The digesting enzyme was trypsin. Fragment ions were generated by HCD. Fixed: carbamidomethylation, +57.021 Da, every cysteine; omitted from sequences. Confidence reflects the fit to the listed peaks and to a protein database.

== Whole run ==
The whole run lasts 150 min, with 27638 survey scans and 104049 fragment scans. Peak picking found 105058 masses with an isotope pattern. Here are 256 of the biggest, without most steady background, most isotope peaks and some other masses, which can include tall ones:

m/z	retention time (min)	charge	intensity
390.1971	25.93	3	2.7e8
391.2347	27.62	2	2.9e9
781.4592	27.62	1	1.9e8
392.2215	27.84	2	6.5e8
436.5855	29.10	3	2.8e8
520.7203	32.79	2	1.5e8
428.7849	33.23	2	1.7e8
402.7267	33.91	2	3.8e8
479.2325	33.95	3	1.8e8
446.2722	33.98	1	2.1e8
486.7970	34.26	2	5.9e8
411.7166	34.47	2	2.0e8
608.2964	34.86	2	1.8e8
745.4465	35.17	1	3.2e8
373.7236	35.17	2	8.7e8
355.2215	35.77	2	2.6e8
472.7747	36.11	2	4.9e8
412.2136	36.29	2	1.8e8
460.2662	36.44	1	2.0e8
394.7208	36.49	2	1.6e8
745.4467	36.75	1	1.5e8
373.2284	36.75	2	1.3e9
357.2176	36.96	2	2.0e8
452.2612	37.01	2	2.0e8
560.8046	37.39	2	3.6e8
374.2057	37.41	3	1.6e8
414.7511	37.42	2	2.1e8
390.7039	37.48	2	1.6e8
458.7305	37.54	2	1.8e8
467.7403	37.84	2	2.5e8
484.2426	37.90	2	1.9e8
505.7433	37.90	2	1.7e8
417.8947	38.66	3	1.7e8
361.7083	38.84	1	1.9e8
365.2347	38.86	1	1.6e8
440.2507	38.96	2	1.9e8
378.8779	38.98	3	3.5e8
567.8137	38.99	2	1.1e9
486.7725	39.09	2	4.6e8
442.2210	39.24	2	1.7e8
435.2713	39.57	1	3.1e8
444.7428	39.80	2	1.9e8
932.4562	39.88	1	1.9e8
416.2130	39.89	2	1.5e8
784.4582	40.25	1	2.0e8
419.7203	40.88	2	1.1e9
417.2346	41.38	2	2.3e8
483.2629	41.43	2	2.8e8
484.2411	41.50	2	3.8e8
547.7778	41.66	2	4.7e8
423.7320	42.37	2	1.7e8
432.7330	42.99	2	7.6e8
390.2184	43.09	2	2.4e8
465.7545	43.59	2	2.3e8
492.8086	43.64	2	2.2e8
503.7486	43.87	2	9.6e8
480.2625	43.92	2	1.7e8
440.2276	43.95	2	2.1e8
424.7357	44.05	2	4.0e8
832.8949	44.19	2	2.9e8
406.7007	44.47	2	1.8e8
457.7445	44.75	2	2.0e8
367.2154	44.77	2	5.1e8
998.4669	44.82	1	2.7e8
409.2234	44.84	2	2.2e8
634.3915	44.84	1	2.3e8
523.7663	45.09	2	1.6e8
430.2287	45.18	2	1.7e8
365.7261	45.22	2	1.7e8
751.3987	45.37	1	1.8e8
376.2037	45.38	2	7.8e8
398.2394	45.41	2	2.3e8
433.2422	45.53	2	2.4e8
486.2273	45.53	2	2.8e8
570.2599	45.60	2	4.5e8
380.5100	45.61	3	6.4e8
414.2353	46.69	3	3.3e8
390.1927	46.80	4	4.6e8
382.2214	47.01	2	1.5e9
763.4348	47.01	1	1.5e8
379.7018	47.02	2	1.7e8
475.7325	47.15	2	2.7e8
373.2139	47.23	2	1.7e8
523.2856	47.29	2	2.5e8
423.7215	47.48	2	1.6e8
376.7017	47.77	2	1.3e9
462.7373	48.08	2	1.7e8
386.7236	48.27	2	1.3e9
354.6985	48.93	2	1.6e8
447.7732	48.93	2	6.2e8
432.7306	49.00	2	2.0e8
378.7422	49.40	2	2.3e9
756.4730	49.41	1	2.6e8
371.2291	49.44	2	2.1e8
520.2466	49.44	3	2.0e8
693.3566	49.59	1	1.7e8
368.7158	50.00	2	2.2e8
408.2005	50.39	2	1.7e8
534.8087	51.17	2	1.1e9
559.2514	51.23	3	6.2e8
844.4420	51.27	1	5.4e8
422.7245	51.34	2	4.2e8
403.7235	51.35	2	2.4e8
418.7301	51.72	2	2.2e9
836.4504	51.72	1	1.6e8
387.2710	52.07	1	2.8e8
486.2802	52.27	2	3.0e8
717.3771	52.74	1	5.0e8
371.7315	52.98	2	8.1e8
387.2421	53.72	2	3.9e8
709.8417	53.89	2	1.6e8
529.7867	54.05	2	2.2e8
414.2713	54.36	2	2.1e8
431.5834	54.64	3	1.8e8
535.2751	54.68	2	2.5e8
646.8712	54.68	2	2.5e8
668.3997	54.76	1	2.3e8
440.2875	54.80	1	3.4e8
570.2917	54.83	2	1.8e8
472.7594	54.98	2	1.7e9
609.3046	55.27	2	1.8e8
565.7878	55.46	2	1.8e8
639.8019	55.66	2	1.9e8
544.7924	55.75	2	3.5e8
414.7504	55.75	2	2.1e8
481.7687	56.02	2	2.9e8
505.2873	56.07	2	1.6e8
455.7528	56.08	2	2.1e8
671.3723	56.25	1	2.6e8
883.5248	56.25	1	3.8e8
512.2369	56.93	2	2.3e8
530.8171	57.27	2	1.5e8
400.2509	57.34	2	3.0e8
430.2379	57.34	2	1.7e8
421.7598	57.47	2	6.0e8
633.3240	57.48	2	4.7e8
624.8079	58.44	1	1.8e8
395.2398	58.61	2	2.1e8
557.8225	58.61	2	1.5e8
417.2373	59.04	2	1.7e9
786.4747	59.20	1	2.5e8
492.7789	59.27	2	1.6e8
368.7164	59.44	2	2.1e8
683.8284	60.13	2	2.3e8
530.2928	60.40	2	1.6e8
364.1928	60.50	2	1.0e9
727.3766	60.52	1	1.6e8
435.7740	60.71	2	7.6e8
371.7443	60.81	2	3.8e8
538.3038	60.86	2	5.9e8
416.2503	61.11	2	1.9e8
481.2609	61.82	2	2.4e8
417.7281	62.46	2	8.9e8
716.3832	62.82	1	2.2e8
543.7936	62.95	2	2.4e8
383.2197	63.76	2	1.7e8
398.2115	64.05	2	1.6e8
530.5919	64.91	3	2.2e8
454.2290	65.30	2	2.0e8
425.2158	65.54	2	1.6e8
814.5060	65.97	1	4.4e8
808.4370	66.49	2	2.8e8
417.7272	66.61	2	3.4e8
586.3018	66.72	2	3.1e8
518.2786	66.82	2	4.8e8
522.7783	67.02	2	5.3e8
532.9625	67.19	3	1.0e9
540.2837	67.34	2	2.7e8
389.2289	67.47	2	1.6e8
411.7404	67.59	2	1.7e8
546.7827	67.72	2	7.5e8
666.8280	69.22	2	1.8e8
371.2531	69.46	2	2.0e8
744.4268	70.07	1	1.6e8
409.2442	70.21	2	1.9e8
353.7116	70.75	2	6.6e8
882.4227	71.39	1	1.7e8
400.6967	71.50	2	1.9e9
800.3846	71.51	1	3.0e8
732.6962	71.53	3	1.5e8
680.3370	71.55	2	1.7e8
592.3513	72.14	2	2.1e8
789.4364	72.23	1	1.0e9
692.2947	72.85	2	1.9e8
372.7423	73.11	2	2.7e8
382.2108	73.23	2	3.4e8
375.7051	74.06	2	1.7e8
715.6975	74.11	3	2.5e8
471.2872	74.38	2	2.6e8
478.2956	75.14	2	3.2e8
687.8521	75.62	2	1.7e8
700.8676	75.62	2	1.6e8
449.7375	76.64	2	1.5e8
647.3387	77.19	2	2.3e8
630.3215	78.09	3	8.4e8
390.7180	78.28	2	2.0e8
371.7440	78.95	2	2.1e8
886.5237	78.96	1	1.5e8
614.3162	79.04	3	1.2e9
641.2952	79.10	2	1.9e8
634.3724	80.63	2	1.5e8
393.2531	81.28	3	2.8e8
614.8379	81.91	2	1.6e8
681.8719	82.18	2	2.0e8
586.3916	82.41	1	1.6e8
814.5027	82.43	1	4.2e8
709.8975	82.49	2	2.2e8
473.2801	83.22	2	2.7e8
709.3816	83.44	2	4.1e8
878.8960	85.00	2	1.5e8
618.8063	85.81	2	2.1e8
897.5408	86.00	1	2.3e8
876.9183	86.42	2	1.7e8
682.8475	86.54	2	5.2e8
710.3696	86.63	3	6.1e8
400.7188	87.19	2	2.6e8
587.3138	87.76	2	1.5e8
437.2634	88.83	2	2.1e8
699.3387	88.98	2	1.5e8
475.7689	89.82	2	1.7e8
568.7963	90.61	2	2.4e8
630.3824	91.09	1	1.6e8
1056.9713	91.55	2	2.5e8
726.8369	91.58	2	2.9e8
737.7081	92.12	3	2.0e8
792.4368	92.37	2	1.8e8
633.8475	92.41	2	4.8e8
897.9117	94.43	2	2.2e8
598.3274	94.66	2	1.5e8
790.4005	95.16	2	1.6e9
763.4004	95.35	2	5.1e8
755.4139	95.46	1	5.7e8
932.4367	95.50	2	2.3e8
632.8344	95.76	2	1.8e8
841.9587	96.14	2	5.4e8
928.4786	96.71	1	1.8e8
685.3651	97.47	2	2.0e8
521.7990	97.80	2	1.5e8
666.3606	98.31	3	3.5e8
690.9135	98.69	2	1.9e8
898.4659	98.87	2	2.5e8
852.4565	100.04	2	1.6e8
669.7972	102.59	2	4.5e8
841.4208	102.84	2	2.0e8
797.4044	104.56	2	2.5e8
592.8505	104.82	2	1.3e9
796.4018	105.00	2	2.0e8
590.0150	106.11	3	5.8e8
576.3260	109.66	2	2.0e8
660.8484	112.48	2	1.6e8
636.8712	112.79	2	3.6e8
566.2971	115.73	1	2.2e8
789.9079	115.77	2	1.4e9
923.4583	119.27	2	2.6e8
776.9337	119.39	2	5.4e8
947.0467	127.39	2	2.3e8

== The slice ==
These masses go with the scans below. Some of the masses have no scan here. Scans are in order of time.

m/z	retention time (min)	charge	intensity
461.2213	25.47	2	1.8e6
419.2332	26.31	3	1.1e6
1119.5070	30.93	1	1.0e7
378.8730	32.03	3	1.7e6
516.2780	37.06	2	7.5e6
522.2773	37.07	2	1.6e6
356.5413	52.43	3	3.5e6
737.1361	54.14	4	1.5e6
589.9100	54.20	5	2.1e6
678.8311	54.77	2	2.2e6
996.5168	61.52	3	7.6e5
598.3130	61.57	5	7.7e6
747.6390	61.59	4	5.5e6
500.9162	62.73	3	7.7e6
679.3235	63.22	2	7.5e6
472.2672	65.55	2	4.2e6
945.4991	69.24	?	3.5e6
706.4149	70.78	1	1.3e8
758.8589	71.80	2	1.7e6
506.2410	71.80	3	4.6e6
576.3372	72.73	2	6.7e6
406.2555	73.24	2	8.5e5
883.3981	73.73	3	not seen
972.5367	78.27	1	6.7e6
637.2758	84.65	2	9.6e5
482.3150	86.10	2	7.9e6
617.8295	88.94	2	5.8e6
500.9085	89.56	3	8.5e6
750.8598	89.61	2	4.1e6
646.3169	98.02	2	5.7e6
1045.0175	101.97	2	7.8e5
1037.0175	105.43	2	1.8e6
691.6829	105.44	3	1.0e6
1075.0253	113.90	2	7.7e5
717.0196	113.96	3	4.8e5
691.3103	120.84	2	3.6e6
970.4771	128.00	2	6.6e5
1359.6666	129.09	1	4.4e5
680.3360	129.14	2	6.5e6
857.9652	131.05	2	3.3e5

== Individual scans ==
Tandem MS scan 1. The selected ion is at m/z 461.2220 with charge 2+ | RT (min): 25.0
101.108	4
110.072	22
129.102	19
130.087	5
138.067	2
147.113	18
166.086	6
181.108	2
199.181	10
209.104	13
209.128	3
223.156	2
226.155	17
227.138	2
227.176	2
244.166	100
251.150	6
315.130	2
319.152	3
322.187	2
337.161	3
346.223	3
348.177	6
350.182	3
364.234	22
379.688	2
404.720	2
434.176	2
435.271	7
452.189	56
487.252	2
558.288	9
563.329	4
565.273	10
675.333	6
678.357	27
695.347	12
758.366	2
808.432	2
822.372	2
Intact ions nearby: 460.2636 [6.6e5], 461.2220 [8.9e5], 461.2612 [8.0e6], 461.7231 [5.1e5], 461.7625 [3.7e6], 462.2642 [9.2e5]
Interpreted peaks:
ion	m/z
K immonium	101.108
y(1)-H2O	129.102
y(1)-NH3	130.087
y(1)	147.113
y(6)	675.333
y(7)-CH4SO	758.366
y(7)	822.372
Hits:
1. VM(+15.99)GVNEEK - 70%

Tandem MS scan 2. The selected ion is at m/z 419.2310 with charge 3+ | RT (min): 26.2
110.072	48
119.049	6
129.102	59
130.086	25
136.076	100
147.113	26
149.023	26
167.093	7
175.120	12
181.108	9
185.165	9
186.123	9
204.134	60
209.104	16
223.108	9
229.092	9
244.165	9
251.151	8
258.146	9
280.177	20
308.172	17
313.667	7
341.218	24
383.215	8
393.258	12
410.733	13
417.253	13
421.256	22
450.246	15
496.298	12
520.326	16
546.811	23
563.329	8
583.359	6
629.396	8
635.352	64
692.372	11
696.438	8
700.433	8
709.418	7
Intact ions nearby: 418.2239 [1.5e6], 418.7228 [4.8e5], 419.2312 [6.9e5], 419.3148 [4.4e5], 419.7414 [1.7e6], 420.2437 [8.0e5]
Interpreted peaks:
ion	m/z
H immonium	110.072
y(1)-H2O	129.102
y(1)-NH3	130.086
Y immonium	136.076
y(1)	147.113
a(2)	223.108
y(2)	244.165
y(3)	341.218
y(7)^2	417.253
y(10)^2	546.811
y(5)	583.359
y(6)	696.438
Hits:
1. YSTAHLNKPPK - 99%

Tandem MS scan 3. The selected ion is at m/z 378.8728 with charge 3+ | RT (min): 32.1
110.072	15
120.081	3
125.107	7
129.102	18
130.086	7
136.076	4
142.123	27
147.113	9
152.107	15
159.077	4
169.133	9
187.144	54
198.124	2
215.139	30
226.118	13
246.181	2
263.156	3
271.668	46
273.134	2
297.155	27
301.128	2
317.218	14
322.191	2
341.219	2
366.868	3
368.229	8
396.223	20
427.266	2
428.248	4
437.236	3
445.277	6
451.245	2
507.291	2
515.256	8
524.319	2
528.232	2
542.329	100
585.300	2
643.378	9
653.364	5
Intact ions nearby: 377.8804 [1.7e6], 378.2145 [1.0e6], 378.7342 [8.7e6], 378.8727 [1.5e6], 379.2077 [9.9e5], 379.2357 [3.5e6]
Interpreted peaks:
ion	m/z
H immonium	110.072
F immonium	120.081
y(1)-H2O	129.102
y(1)-NH3	130.086
Y immonium	136.076
y(1)	147.113
a(2)	273.134
b(2)	301.128
b(7)^2	451.245
b(5)	653.364
Hits:
1. HYVRPTFSK - 50%

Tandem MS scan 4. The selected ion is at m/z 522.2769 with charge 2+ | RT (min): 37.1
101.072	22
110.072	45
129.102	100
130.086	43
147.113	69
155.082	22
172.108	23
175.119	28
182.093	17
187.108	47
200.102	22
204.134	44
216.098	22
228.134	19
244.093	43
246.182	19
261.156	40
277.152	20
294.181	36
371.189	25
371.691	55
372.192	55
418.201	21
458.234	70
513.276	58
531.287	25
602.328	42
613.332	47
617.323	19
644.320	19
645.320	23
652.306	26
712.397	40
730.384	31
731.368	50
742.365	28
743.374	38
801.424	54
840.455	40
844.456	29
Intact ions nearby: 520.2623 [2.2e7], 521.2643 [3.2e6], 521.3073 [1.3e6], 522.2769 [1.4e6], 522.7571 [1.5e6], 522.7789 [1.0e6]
Interpreted peaks:
ion	m/z
a(1)	101.072
y(1)-H2O	129.102
y(1)-NH3	130.086
y(1)	147.113
a(2)	172.108
b(2)-H2O	182.093
b(2)	200.102
y(2)	261.156
prec-H2O^2	513.276
y(5)	617.323
b(6)-H2O	652.306
y(6)	731.368
y(7)	844.456
Hits:
1. QAINNELNK - 99%
Probable co-eluting peptide: NEAQAIAGDR [z=2] - y(1) 175.119, b(2) 244.093, y(4) 418.201, y(5) 531.287, y(6) 602.328, y(7) 730.384, y(8) 801.424

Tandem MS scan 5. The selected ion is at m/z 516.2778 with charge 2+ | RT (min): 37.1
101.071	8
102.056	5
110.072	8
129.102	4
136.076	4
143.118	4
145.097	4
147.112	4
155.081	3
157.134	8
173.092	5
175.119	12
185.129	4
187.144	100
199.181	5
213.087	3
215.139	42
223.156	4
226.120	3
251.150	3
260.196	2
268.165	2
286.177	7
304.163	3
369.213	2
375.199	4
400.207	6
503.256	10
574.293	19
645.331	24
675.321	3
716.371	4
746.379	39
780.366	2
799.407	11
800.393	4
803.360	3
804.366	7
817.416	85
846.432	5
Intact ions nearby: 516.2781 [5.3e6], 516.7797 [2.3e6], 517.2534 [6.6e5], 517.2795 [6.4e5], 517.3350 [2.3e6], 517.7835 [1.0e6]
Interpreted peaks:
ion	m/z
Q immonium	101.071
E immonium	102.056
AT-CO internal	145.097
AT-H2O internal	155.081
LA-CO internal	157.134
AT internal	173.092
y(1)	175.119
LA internal	185.129
a(2)	187.144
b(2)	215.139
b(3)-H2O	268.165
b(3)	286.177
y(2)	304.163
b(4)-H2O	369.213
y(3)	375.199
y(8)-H2O^2	400.207
y(4)	503.256
y(5)	574.293
y(6)	645.331
y(7)	746.379
y(8)-H2O	799.407
y(8)-NH3	800.393
y(8)	817.416
Hits:
1. TLATAAQAER - 99%

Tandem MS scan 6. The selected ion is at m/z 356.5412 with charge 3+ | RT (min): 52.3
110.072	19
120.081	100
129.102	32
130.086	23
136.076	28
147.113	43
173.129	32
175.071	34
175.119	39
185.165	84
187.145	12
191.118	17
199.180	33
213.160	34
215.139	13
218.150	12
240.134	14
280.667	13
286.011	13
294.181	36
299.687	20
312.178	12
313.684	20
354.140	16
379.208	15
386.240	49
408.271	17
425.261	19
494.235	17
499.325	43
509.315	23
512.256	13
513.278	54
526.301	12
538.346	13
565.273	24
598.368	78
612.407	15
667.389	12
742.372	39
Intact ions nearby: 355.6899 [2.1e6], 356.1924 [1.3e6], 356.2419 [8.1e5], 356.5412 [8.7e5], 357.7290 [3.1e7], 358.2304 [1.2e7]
Interpreted peaks:
ion	m/z
H immonium	110.072
y(1)-H2O	129.102
y(1)-NH3	130.086
y(1)	147.113
a(2)	185.165
b(2)	213.160
TDH internal	354.140
y(4)	526.301
y(6)	742.372
Hits:
1. VLITDHIEK - 98%

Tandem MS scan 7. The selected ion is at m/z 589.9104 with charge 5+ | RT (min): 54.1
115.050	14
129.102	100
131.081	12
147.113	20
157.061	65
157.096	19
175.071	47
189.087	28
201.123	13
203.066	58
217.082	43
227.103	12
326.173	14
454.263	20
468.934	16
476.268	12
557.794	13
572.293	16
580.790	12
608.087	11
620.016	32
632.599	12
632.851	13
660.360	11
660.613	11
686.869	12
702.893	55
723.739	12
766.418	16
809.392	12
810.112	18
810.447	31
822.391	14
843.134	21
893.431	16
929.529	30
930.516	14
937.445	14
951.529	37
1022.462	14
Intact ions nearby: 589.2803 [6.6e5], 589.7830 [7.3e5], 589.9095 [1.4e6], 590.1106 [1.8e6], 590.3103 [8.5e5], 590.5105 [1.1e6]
Interpreted peaks:
ion	m/z
y(1)-H2O	129.102
y(1)	147.113
a(2)	175.071
b(2)	203.066
PEV internal	326.173
KPEV internal	454.263
y(12)^3	468.934
y(8)^2	476.268
y(16)^3	620.016
y(12)^2	702.893
y(21)^3	810.112
y(21)^3 M+1	810.447
y(22)^3	843.134
y(16)^2	929.529
y(8)	951.529
Hits:
1. SDSEVNQEAKPEVKPEVKPETHINLK - 90%

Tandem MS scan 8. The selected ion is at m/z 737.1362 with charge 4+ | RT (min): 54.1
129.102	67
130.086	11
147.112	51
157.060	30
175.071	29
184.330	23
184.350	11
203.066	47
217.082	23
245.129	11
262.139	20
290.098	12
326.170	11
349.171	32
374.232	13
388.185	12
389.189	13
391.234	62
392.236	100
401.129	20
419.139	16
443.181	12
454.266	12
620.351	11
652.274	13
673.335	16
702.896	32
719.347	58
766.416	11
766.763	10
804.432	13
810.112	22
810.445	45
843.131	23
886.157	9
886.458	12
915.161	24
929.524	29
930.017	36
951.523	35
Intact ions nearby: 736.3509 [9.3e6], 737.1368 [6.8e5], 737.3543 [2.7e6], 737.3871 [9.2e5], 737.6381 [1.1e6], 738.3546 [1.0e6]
The same neutral mass as scan 7, at another charge and at about the same time. The peaks in common include scan 7's b(2), y(1), y(8), y(12)^2, y(16)^2, y(21)^3 and y(22)^3.
Interpreted peaks:
ion	m/z
y(1)-H2O	129.102
y(1)-NH3	130.086
y(1)	147.112
a(2)	175.071
b(2)	203.066
b(3)	290.098
PEV internal	326.170
b(4)-H2O	401.129
b(4)	419.139
KPEV internal	454.266
y(12)^2	702.896
y(21)^3	810.112
y(21)^3 M+1	810.445
y(22)^3	843.131
y(23)^3	886.157
y(24)^3	915.161
y(16)^2	929.524
y(8)	951.523
Hits:
1. SDSEVNQEAKPEVKPEVKPETHINLK - 90%

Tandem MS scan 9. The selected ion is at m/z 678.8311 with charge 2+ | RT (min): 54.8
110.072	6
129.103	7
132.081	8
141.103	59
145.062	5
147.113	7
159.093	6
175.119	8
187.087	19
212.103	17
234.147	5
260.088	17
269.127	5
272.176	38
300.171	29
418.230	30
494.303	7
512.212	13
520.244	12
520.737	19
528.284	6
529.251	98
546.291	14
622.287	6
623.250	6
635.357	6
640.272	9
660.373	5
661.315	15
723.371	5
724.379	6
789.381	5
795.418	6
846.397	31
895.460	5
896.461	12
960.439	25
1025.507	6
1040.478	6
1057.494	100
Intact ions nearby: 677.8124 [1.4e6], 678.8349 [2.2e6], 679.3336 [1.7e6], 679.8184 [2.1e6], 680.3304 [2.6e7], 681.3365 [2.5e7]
Interpreted peaks:
ion	m/z
y(1)-H2O	129.103
y(1)	147.113
W immonium	159.093
PN internal	212.103
y(2)	234.147
PNG internal	269.127
a(2)	272.176
b(2)	300.171
y(4)	418.230
PNGQD internal	512.212
y(10)-H2O^2	520.244
y(10)-NH3^2	520.737
y(5)-H2O	528.284
y(10)^2	529.251
y(5)	546.291
y(11)^2	622.287
PNGQDQ internal	640.272
y(6)	661.315
y(7)	789.381
y(8)	846.397
y(9)	960.439
y(10)-NH3	1040.478
y(10)	1057.494
Hits:
1. LWPNGQDQPSSK - 99%

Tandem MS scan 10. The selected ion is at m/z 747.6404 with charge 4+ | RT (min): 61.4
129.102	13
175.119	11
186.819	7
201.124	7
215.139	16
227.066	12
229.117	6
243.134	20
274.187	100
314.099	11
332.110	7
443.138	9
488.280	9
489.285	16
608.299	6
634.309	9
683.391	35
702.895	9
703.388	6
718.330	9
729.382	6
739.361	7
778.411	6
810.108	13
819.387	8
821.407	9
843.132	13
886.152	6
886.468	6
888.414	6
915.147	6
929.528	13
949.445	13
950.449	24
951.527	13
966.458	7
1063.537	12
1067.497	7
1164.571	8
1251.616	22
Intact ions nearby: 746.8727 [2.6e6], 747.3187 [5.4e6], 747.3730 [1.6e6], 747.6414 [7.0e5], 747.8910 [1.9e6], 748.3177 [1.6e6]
Relative to scan 8, this peptide measures about 42.02 Da heavier. Recurring here: scan 8's y(8), y(12)^2, y(16)^2, y(21)^3, y(22)^3, y(23)^3 and y(24)^3. Moved by the same mass: that scan's b(3) to 332.110.
Interpreted peaks:
ion	m/z
y(1)-H2O	129.102
b(2)-H2O	227.066
b(3)-H2O	314.099
b(3)	332.110
b(4)-H2O	443.138
y(12)^2	702.895
y(21)^3	810.108
y(22)^3	843.132
y(23)^3	886.152
y(24)^3	915.147
y(16)^2	929.528
y(8)	951.527
Hits:
1. (+42.01)-SDSEVNQEAKPEVKPEVKPETHINLK - 90%

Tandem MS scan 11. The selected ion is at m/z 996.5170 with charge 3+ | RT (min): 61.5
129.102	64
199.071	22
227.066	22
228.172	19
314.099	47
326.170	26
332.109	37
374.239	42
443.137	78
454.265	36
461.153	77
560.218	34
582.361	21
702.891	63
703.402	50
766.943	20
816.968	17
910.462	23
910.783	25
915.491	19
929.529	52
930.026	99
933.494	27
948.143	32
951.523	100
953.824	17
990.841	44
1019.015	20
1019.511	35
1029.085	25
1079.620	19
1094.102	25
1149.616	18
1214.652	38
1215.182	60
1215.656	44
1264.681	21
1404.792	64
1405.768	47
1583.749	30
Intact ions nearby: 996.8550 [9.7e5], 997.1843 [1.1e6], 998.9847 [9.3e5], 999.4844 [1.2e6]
The same neutral mass as scan 10, at another charge and at about the same time. Shared peaks include that scan's b(3), y(8), y(12)^2 and y(16)^2.
Interpreted peaks:
ion	m/z
y(1)-H2O	129.102
b(2)-H2O	227.066
VK internal	228.172
b(3)-H2O	314.099
PEV internal	326.170
b(3)	332.109
y(3)	374.239
b(4)-H2O	443.137
KPEV internal	454.265
b(4)	461.153
b(5)	560.218
y(12)^2	702.891
y(13)^2	766.943
y(16)^2	929.529
y(16)^2 M+1	930.026
y(8)	951.523
prec-NH3^3	990.841
b(18)^2	1019.015
b(18)^2 M+1	1019.511
y(18)^2	1029.085
y(9)	1079.620
y(21)^2	1214.652
y(12)	1404.792
b(14)	1583.749
Hits:
1. (+42.01)-SDSEVNQEAKPEVKPEVKPETHINLK - 90%

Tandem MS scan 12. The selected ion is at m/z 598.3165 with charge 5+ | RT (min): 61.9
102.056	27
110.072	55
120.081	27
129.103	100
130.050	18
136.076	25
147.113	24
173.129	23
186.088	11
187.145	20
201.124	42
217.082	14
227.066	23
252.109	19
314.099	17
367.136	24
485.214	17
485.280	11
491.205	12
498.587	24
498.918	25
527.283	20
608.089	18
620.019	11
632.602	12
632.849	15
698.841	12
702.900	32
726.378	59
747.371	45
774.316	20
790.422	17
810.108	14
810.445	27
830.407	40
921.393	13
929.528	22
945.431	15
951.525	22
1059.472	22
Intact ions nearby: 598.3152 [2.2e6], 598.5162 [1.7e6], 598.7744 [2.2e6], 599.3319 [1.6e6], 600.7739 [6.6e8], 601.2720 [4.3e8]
Interpreted peaks:
ion	m/z
a(1)	102.056
H immonium	110.072
y(1)-H2O	129.103
b(1)	130.050
y(1)	147.113
a(2)	217.082
b(2)-H2O	227.066
b(3)-H2O	314.099
y(16)^3	620.019
y(12)^2	702.900
y(21)^3	810.108
y(21)^3 M+1	810.445
y(16)^2	929.528
y(8)	951.525
Hits:
1. (+42.01)-SDSEVNQEAKPEVKPEVKPETHINLK - 35%

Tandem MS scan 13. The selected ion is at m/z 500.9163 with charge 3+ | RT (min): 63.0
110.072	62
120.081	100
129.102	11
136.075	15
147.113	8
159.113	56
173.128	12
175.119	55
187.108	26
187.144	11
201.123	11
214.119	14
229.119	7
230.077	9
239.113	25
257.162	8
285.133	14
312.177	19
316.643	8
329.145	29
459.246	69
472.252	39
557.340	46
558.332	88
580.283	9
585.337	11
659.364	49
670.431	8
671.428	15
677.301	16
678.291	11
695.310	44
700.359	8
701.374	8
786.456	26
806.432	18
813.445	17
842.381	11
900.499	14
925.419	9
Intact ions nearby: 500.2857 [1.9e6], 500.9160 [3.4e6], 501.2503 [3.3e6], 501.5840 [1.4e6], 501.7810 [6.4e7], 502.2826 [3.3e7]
Interpreted peaks:
ion	m/z
H immonium	110.072
F immonium	120.081
TV-CO internal	173.128
y(1)	175.119
TV internal	201.123
b(2)	239.113
FH internal	285.133
y(2)	312.177
y(3)	459.246
b(6)	580.283
y(5)	659.364
b(7)-H2O	677.301
b(7)	695.310
y(6)	806.432
b(8)	842.381
b(9)-H2O	925.419
Hits:
1. HTLGNGDFTVFHR - 99%

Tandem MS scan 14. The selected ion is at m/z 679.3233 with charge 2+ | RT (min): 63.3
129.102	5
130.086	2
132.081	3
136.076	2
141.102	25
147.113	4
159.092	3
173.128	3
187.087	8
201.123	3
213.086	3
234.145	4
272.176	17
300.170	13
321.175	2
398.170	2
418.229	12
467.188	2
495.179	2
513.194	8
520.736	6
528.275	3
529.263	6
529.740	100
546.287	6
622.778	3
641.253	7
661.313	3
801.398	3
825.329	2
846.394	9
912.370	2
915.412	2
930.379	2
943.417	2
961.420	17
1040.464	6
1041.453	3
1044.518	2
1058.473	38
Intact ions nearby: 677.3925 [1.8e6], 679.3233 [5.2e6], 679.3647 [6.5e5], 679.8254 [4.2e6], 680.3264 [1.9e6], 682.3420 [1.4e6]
Against scan 9, the neutral mass is about 0.98 Da heavier. Shared peaks include that scan's b(2), y(1), y(2), y(4), y(5), y(6) and y(8). Shifted by that mass, divided by the ion's charge: scan 9's y(9) to 961.420, y(10) to 1058.473, y(10)^2 to 529.740, y(11)^2 to 622.778.
Interpreted peaks:
ion	m/z
y(1)-H2O	129.102
y(1)-NH3	130.086
y(1)	147.113
W immonium	159.092
PN(+0.98) internal	213.086
y(2)	234.145
a(2)	272.176
b(2)	300.170
y(3)	321.175
y(4)	418.229
PN(+0.98)GQD internal	513.194
y(10)-H2O^2	520.736
y(5)-H2O	528.275
y(5)-NH3	529.263
y(10)^2	529.740
y(5)	546.287
y(11)^2	622.778
PN(+0.98)GQDQ internal	641.253
y(6)	661.313
y(8)	846.394
y(9)-H2O	943.417
y(9)	961.420
y(10)-H2O	1040.464
y(10)-NH3	1041.453
y(10)	1058.473
Hits:
1. LWPN(+0.98)GQDQPSSK - 99%

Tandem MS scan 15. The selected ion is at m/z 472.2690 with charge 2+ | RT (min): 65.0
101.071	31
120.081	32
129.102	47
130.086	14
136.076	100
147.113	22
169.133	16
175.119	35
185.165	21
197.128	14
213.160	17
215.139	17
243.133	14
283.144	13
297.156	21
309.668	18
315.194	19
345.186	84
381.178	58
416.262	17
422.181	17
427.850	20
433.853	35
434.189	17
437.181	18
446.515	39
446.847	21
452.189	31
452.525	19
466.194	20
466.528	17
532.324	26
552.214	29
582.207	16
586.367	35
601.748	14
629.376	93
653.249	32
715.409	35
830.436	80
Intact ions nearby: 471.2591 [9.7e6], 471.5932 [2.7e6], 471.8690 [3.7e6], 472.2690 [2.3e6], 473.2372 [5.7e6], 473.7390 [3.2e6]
Interpreted peaks:
ion	m/z
Q immonium	101.071
F immonium	120.081
y(1)	175.119
b(3)-H2O	297.156
y(5)^2	315.194
y(4)	532.324
y(5)	629.376
Hits:
1. VSQPPFIR - 50%

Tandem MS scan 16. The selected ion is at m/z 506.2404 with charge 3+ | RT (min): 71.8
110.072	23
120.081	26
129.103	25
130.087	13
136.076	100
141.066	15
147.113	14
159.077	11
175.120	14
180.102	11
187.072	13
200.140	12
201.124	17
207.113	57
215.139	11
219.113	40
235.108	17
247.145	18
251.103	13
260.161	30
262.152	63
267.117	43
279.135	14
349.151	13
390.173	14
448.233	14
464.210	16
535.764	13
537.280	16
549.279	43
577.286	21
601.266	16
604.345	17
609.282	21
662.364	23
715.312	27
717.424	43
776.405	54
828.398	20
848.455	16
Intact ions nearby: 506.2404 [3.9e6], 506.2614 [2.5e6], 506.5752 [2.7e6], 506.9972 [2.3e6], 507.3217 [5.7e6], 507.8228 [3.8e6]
Interpreted peaks:
ion	m/z
H immonium	110.072
a(2)	159.077
y(1)	175.120
b(2)	187.072
y(2)	262.152
y(6)-H2O^2	349.151
IM(+15.99)E internal	390.173
y(4)	464.210
y(9)^2	535.764
y(10)-CH4SO^2	577.286
y(5)	601.266
y(10)^2	609.282
y(6)	715.312
y(7)	828.398
Hits:
1. ADIM(+15.99)ELLNHSDSR - 99%

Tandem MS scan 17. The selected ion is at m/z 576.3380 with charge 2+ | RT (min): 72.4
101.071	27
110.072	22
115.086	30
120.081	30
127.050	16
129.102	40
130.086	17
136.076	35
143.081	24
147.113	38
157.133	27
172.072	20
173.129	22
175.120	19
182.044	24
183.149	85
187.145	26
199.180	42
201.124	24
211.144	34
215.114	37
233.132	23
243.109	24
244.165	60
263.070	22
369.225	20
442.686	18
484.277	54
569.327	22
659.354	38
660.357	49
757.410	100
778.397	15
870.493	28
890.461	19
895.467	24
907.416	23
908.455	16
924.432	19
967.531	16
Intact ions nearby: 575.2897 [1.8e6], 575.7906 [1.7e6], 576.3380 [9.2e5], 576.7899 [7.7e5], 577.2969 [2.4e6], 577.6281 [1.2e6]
Interpreted peaks:
ion	m/z
y(1)-H2O	129.102
y(1)-NH3	130.086
y(1)	147.113
a(2)	157.133
y(2)	244.165
y(9)^2	484.277
y(5)	569.327
y(7)	757.410
y(8)	870.493
Hits:
1. LAPISTPEVPK - 99%

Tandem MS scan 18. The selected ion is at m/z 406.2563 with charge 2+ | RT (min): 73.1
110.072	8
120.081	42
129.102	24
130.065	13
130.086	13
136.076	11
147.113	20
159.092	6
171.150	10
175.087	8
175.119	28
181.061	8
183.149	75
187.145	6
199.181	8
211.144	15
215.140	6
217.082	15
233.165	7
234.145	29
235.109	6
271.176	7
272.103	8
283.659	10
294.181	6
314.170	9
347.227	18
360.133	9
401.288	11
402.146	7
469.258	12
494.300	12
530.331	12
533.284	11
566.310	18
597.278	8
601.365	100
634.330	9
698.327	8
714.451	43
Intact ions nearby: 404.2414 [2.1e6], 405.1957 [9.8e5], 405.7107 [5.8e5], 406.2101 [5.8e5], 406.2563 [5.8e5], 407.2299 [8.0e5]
Interpreted peaks:
ion	m/z
y(1)	175.119
a(2)	183.149
b(2)	211.144
y(2)-NH3	271.176
IAE internal	314.170
y(3)	401.288
y(4)	530.331
y(5)	601.365
y(6)	714.451
Hits:
1. PIAEIIR - 99%

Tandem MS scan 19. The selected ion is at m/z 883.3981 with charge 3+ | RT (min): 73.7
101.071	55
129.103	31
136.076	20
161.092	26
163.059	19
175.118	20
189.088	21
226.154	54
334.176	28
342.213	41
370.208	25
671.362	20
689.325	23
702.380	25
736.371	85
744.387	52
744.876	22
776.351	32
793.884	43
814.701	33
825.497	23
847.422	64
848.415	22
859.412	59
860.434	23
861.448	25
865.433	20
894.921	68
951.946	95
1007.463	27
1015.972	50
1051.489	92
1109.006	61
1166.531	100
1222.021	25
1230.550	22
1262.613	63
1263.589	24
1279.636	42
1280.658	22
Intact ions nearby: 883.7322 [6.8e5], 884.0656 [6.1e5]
Interpreted peaks:
ion	m/z
Q immonium	101.071
a(2)	161.092
y(1)	175.118
b(2)	189.088
y(13)^2	736.371
y(14)^2	793.884
y(7)	825.497
y(15)^2	859.412
y(16)^2	894.921
y(17)^2	951.946
y(18)-NH3^2	1007.463
y(18)^2	1015.972
y(19)^2	1051.489
y(20)^2	1109.006
y(21)^2	1166.531
y(22)-NH3^2	1222.021
y(22)^2	1230.550
Hits:
1. TSQDDAQNAMDSMQGQDLNGRPLR - 99%

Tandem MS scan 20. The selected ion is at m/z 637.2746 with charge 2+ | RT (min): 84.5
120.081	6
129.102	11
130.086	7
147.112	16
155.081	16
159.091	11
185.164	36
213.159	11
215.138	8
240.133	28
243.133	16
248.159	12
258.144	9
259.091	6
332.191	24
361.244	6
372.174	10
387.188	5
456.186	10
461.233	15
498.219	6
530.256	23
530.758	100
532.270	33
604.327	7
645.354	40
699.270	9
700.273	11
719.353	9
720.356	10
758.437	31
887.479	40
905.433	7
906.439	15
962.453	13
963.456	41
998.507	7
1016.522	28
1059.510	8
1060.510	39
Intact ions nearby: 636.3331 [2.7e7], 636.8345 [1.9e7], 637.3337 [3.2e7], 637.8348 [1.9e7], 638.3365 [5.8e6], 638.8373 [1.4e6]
Interpreted peaks:
ion	m/z
F immonium	120.081
y(1)-H2O	129.102
y(1)-NH3	130.086
y(1)	147.112
W immonium	159.091
Hits:
1. FFATWCGPCK - 35%

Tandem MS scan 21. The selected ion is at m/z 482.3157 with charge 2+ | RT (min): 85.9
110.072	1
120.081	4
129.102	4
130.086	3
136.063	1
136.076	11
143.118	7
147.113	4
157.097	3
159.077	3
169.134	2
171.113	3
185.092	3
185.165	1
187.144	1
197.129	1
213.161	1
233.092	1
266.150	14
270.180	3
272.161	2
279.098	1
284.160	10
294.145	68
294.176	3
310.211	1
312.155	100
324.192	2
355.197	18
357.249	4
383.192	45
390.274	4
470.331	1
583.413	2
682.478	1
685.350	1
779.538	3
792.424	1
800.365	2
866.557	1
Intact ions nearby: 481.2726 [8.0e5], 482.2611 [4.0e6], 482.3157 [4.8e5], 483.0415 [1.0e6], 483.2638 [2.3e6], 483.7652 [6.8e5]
Interpreted peaks:
ion	m/z
y(1)-H2O	129.102
y(1)-NH3	130.086
y(1)	147.113
a(2)	157.097
b(2)	185.092
y(3)	357.249
y(7)^2	390.274
y(4)	470.331
y(5)	583.413
y(6)	682.478
y(7)	779.538
y(8)	866.557
Hits:
1. PSPVLLPLK - 90%

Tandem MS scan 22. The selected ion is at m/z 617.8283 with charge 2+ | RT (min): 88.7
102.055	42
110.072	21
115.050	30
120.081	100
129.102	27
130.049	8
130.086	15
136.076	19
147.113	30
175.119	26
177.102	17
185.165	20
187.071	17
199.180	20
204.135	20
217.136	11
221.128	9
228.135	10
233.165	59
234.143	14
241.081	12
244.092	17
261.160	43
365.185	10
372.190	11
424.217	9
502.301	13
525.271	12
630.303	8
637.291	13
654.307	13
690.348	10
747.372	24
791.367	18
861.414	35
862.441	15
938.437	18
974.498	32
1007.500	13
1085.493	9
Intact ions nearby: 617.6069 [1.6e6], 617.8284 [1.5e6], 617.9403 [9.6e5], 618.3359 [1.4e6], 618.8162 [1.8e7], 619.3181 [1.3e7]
Interpreted peaks:
ion	m/z
E immonium	102.055
F immonium	120.081
y(1)-H2O	129.102
y(1)-NH3	130.086
y(1)	147.113
IN internal	228.135
a(2)	233.165
y(2)	234.143
b(2)	261.160
y(3)	365.185
y(6)	690.348
y(7)	747.372
y(8)	861.414
y(9)	974.498
Hits:
1. FLINGPEVMSK - 99%

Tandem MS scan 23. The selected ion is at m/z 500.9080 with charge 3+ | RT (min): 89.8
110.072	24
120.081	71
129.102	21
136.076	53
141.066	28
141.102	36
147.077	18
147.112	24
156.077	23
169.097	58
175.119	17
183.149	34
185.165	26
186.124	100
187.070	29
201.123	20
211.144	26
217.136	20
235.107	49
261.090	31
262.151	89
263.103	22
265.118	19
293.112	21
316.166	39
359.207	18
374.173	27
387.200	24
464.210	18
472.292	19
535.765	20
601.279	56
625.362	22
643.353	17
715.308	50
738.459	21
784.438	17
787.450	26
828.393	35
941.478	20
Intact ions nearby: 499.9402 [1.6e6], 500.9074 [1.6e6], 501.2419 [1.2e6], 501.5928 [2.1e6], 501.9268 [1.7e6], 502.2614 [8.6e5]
Against scan 16, the neutral mass is about 16.00 Da lighter. The peaks in common include scan 16's b(2), y(1), y(2), y(4), y(6), y(7) and y(9)^2.
Interpreted peaks:
ion	m/z
H immonium	110.072
y(1)	175.119
b(2)	187.070
y(2)	262.151
IME internal	374.173
y(4)	464.210
y(9)^2	535.765
y(6)	715.308
y(7)	828.393
y(8)	941.478
Hits:
1. ADIMELLNHSDSR - 99%

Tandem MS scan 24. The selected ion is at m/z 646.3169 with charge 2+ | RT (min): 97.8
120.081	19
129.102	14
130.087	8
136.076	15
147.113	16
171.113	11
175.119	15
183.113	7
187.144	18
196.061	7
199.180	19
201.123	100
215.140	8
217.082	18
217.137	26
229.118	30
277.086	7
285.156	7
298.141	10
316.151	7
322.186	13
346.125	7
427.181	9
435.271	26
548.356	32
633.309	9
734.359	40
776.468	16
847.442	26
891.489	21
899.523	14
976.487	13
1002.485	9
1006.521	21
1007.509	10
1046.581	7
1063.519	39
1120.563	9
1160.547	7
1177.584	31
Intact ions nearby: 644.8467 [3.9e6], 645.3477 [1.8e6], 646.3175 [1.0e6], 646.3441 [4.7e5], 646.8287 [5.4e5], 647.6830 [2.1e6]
Interpreted peaks:
ion	m/z
y(1)-H2O	129.102
y(1)-NH3	130.087
y(1)	147.113
IT-CO internal	187.144
a(2)	201.123
IT internal	215.140
SE internal	217.082
b(2)	229.118
b(3)-H2O	298.141
b(3)	316.151
TDE internal	346.125
b(4)-H2O	427.181
y(5)	633.309
y(6)	734.359
y(7)	847.442
y(8)	976.487
y(9)	1063.519
Hits:
1. DLSEITDEIEK - 99%

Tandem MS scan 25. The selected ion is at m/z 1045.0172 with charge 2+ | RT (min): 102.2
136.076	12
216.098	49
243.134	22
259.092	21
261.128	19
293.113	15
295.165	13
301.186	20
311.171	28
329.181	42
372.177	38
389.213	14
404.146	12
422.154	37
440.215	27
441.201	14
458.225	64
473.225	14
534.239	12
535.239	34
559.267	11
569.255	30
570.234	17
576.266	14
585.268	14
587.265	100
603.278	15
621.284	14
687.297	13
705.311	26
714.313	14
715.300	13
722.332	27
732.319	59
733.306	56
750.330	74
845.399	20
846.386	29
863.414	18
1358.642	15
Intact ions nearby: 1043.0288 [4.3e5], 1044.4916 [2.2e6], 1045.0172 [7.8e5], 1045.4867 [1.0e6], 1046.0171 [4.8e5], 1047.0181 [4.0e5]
Interpreted peaks:
ion	m/z
b(2)	261.128
y(3)	389.213
b(8)	846.386
y(11)	1358.642
Hits:
1. IM(+15.99)VGSNLDDEQLQQIVDR - 60%

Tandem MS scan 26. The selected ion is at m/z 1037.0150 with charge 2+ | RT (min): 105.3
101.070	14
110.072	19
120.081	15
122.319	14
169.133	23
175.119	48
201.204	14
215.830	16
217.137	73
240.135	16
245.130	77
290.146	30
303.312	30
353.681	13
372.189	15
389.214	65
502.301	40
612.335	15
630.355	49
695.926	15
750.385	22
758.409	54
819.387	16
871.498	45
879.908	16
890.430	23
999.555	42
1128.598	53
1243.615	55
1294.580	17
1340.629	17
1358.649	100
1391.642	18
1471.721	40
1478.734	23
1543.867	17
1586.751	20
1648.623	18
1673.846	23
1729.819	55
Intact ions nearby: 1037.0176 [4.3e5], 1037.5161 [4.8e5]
Interpreted peaks:
ion	m/z
Q immonium	101.070
y(1)	175.119
a(2)	217.137
b(2)	245.130
y(2)	290.146
y(3)-NH3	372.189
y(3)	389.214
y(4)	502.301
y(5)-H2O	612.335
y(5)	630.355
y(6)	758.409
y(7)	871.498
y(8)	999.555
y(9)	1128.598
y(10)	1243.615
y(11)-H2O	1340.629
y(11)	1358.649
y(12)	1471.721
y(15)	1729.819
Hits:
1. IMVGSNLDDEQLQQIVDR - 99%

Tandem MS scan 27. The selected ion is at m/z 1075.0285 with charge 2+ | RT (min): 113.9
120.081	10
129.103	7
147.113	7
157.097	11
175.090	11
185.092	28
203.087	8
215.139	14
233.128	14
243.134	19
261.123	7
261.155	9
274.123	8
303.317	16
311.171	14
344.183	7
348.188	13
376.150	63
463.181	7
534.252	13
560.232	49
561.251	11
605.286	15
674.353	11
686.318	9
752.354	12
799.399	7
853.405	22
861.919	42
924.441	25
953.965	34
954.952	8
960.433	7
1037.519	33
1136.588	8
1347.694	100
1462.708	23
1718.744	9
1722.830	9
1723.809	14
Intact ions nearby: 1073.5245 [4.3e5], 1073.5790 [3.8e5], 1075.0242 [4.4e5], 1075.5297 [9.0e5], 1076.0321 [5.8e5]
Interpreted peaks:
ion	m/z
F immonium	120.081
y(1)-H2O	129.103
y(1)	147.113
PS-CO internal	157.097
PS internal	185.092
a(2)	215.139
PY-CO internal	233.128
b(2)	243.134
PY internal	261.123
y(2)	261.155
PNV internal	311.171
y(3)	348.188
PYD internal	376.150
SPYD internal	463.181
y(5)	534.252
PSPYD internal	560.232
y(6)	605.286
y(13)^2	674.353
PYDPNV internal	686.318
y(7)	752.354
y(8)	853.405
y(16)^2	861.919
y(9)	924.441
y(18)^2	953.965
y(10)	1037.519
y(11)	1136.588
y(13)	1347.694
y(14)	1462.708
y(16)	1722.830
Hits:
1. LEPSPYDPNVLATFAADSNK - 99%

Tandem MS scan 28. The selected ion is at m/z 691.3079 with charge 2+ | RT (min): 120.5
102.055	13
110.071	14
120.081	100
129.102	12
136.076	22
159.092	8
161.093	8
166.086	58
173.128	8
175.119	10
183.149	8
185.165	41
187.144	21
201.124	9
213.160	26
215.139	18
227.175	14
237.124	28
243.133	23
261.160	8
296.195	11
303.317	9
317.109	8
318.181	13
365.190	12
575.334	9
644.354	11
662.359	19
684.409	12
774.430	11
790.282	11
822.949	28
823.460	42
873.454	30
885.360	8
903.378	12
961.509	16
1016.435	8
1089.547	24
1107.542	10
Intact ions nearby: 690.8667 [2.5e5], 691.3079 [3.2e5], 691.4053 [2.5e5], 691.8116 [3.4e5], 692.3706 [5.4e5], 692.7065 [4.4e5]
Interpreted peaks:
ion	m/z
E immonium	102.055
F immonium	120.081
y(1)	166.086
y(2)	237.124
b(3)	317.109
b(7)	790.282
b(8)-H2O	885.360
b(8)	903.378
Hits:
1. SNDSEQELLEAF - 99%

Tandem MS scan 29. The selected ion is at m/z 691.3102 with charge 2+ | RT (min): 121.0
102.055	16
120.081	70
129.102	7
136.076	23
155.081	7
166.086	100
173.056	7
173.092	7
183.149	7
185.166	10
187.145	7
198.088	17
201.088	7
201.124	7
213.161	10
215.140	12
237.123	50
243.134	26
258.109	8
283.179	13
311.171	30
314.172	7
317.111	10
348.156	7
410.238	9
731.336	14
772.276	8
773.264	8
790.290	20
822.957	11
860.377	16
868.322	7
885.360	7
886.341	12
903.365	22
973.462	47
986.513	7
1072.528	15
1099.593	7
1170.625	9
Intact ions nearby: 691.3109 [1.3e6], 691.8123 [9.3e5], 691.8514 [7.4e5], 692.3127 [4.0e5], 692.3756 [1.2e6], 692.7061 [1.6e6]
The same precursor as scan 28. Recurring here: that scan's b(3), b(7), b(8), y(1) and y(2).
Interpreted peaks:
ion	m/z
E immonium	102.055
F immonium	120.081
y(1)	166.086
EA-CO internal	173.092
EA internal	201.088
EL-CO internal	215.140
y(2)	237.123
EL internal	243.134
EQ internal	258.109
LEA internal	314.172
b(3)	317.111
y(3)-H2O	348.156
b(7)-H2O	772.276
b(7)-NH3	773.264
b(7)	790.290
b(8)-H2O	885.360
b(8)-NH3	886.341
b(8)	903.365
Hits:
1. SNDSEQELLEAF - 90%

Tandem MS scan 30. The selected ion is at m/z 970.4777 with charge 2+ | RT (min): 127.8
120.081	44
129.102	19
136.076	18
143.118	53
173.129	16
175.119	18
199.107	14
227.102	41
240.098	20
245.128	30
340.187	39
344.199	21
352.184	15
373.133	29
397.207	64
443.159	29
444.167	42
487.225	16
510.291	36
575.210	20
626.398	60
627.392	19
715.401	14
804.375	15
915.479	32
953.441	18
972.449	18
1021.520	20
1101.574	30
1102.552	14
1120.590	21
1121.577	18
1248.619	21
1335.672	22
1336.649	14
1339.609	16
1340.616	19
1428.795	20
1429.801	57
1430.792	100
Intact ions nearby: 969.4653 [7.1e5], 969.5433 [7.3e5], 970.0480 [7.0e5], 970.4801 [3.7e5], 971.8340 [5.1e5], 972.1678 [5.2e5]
Interpreted peaks:
ion	m/z
F immonium	120.081
a(2)	173.129
y(1)	175.119
y(5)	626.398
y(8)	915.479
y(9)	1101.574
y(10)	1248.619
y(11)	1335.672
Hits:
1. LSEFQSFWSSDPLQIR - 85%

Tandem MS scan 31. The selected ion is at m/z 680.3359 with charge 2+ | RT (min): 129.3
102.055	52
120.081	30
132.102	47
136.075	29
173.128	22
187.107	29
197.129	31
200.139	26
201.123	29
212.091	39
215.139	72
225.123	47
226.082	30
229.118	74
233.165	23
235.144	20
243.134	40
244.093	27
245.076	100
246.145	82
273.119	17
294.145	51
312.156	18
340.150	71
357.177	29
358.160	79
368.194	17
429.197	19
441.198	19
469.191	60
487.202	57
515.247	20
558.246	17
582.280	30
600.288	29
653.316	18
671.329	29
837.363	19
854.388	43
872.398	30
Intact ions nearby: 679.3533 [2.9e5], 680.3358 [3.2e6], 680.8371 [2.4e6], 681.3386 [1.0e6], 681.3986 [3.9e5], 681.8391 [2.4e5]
Interpreted peaks:
ion	m/z
a(1)	102.055
y(1)	132.102
SL-CO internal	173.128
SL internal	201.123
a(2)	215.139
b(2)-H2O	225.123
EN-H2O internal	226.082
y(2)-NH3	229.118
b(2)	243.134
EN internal	244.093
DE internal	245.076
y(2)	246.145
ANS internal	273.119
b(3)-H2O	340.150
y(3)-H2O	357.177
b(3)	358.160
DEIA internal	429.197
b(4)-H2O	469.191
b(4)	487.202
b(5)-H2O	582.280
b(5)	600.288
b(6)-H2O	653.316
b(6)	671.329
b(8)-H2O	854.388
b(8)	872.398
Hits:
1. ELDEIANSLENL - 99%

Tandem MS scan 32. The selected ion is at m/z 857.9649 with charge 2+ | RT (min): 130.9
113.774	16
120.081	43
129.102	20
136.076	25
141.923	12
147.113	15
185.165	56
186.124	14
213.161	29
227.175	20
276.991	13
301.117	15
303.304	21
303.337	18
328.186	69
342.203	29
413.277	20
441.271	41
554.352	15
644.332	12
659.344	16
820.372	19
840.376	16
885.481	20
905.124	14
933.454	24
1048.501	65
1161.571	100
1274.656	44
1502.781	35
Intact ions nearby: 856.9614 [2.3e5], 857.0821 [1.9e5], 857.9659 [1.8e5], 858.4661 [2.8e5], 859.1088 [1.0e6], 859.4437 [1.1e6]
Interpreted peaks:
ion	m/z
a(2)	185.165
b(2)	213.161
LL internal	227.175
b(3)	328.186
IDL internal	342.203
a(4)	413.277
b(4)	441.271
b(5)	554.352
y(7)	820.372
y(8)	933.454
y(9)	1048.501
y(10)	1161.571
y(11)	1274.656
y(13)	1502.781
Hits:
1. VIDLLLDIENSSLDR - 99%

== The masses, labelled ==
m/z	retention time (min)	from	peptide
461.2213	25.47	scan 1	VM(+15.99)GVNEEK (uncertain)
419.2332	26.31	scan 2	YSTAHLNKPPK
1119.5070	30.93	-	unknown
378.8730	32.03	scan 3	HYVRPTFSK (uncertain)
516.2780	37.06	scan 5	TLATAAQAER
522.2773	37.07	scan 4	QAINNELNK
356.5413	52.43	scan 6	VLITDHIEK
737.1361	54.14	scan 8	SDSEVNQEAKPEVKPEVKPETHINLK
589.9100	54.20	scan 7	SDSEVNQEAKPEVKPEVKPETHINLK
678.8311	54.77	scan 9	LWPNGQDQPSSK
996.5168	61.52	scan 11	(+42.01)-SDSEVNQEAKPEVKPEVKPETHINLK
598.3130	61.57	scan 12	(+42.01)-SDSEVNQEAKPEVKPEVKPETHINLK (only a guess)
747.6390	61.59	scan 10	(+42.01)-SDSEVNQEAKPEVKPEVKPETHINLK
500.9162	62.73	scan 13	HTLGNGDFTVFHR
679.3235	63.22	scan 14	LWPN(+0.98)GQDQPSSK
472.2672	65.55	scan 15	VSQPPFIR (only a guess)
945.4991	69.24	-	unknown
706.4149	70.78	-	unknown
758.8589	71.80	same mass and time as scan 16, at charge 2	ADIM(+15.99)ELLNHSDSR
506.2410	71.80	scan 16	ADIM(+15.99)ELLNHSDSR
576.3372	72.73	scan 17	LAPISTPEVPK
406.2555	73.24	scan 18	PIAEIIR
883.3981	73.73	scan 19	TSQDDAQNAMDSMQGQDLNGRPLR
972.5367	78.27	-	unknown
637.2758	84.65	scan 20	FFATWCGPCK (only a guess)
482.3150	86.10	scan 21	PSPVLLPLK
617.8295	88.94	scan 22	FLINGPEVMSK
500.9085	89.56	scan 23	ADIMELLNHSDSR
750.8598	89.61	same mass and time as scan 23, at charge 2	ADIMELLNHSDSR
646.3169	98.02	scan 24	DLSEITDEIEK
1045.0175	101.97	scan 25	IM(+15.99)VGSNLDDEQLQQIVDR (uncertain)
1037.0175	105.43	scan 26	IMVGSNLDDEQLQQIVDR
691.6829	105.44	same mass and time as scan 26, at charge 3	IMVGSNLDDEQLQQIVDR
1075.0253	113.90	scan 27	LEPSPYDPNVLATFAADSNK
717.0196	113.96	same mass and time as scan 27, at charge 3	LEPSPYDPNVLATFAADSNK
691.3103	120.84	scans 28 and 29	SNDSEQELLEAF
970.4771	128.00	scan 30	LSEFQSFWSSDPLQIR
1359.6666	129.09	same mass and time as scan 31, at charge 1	ELDEIANSLENL
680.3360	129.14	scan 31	ELDEIANSLENL
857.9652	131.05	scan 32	VIDLLLDIENSSLDR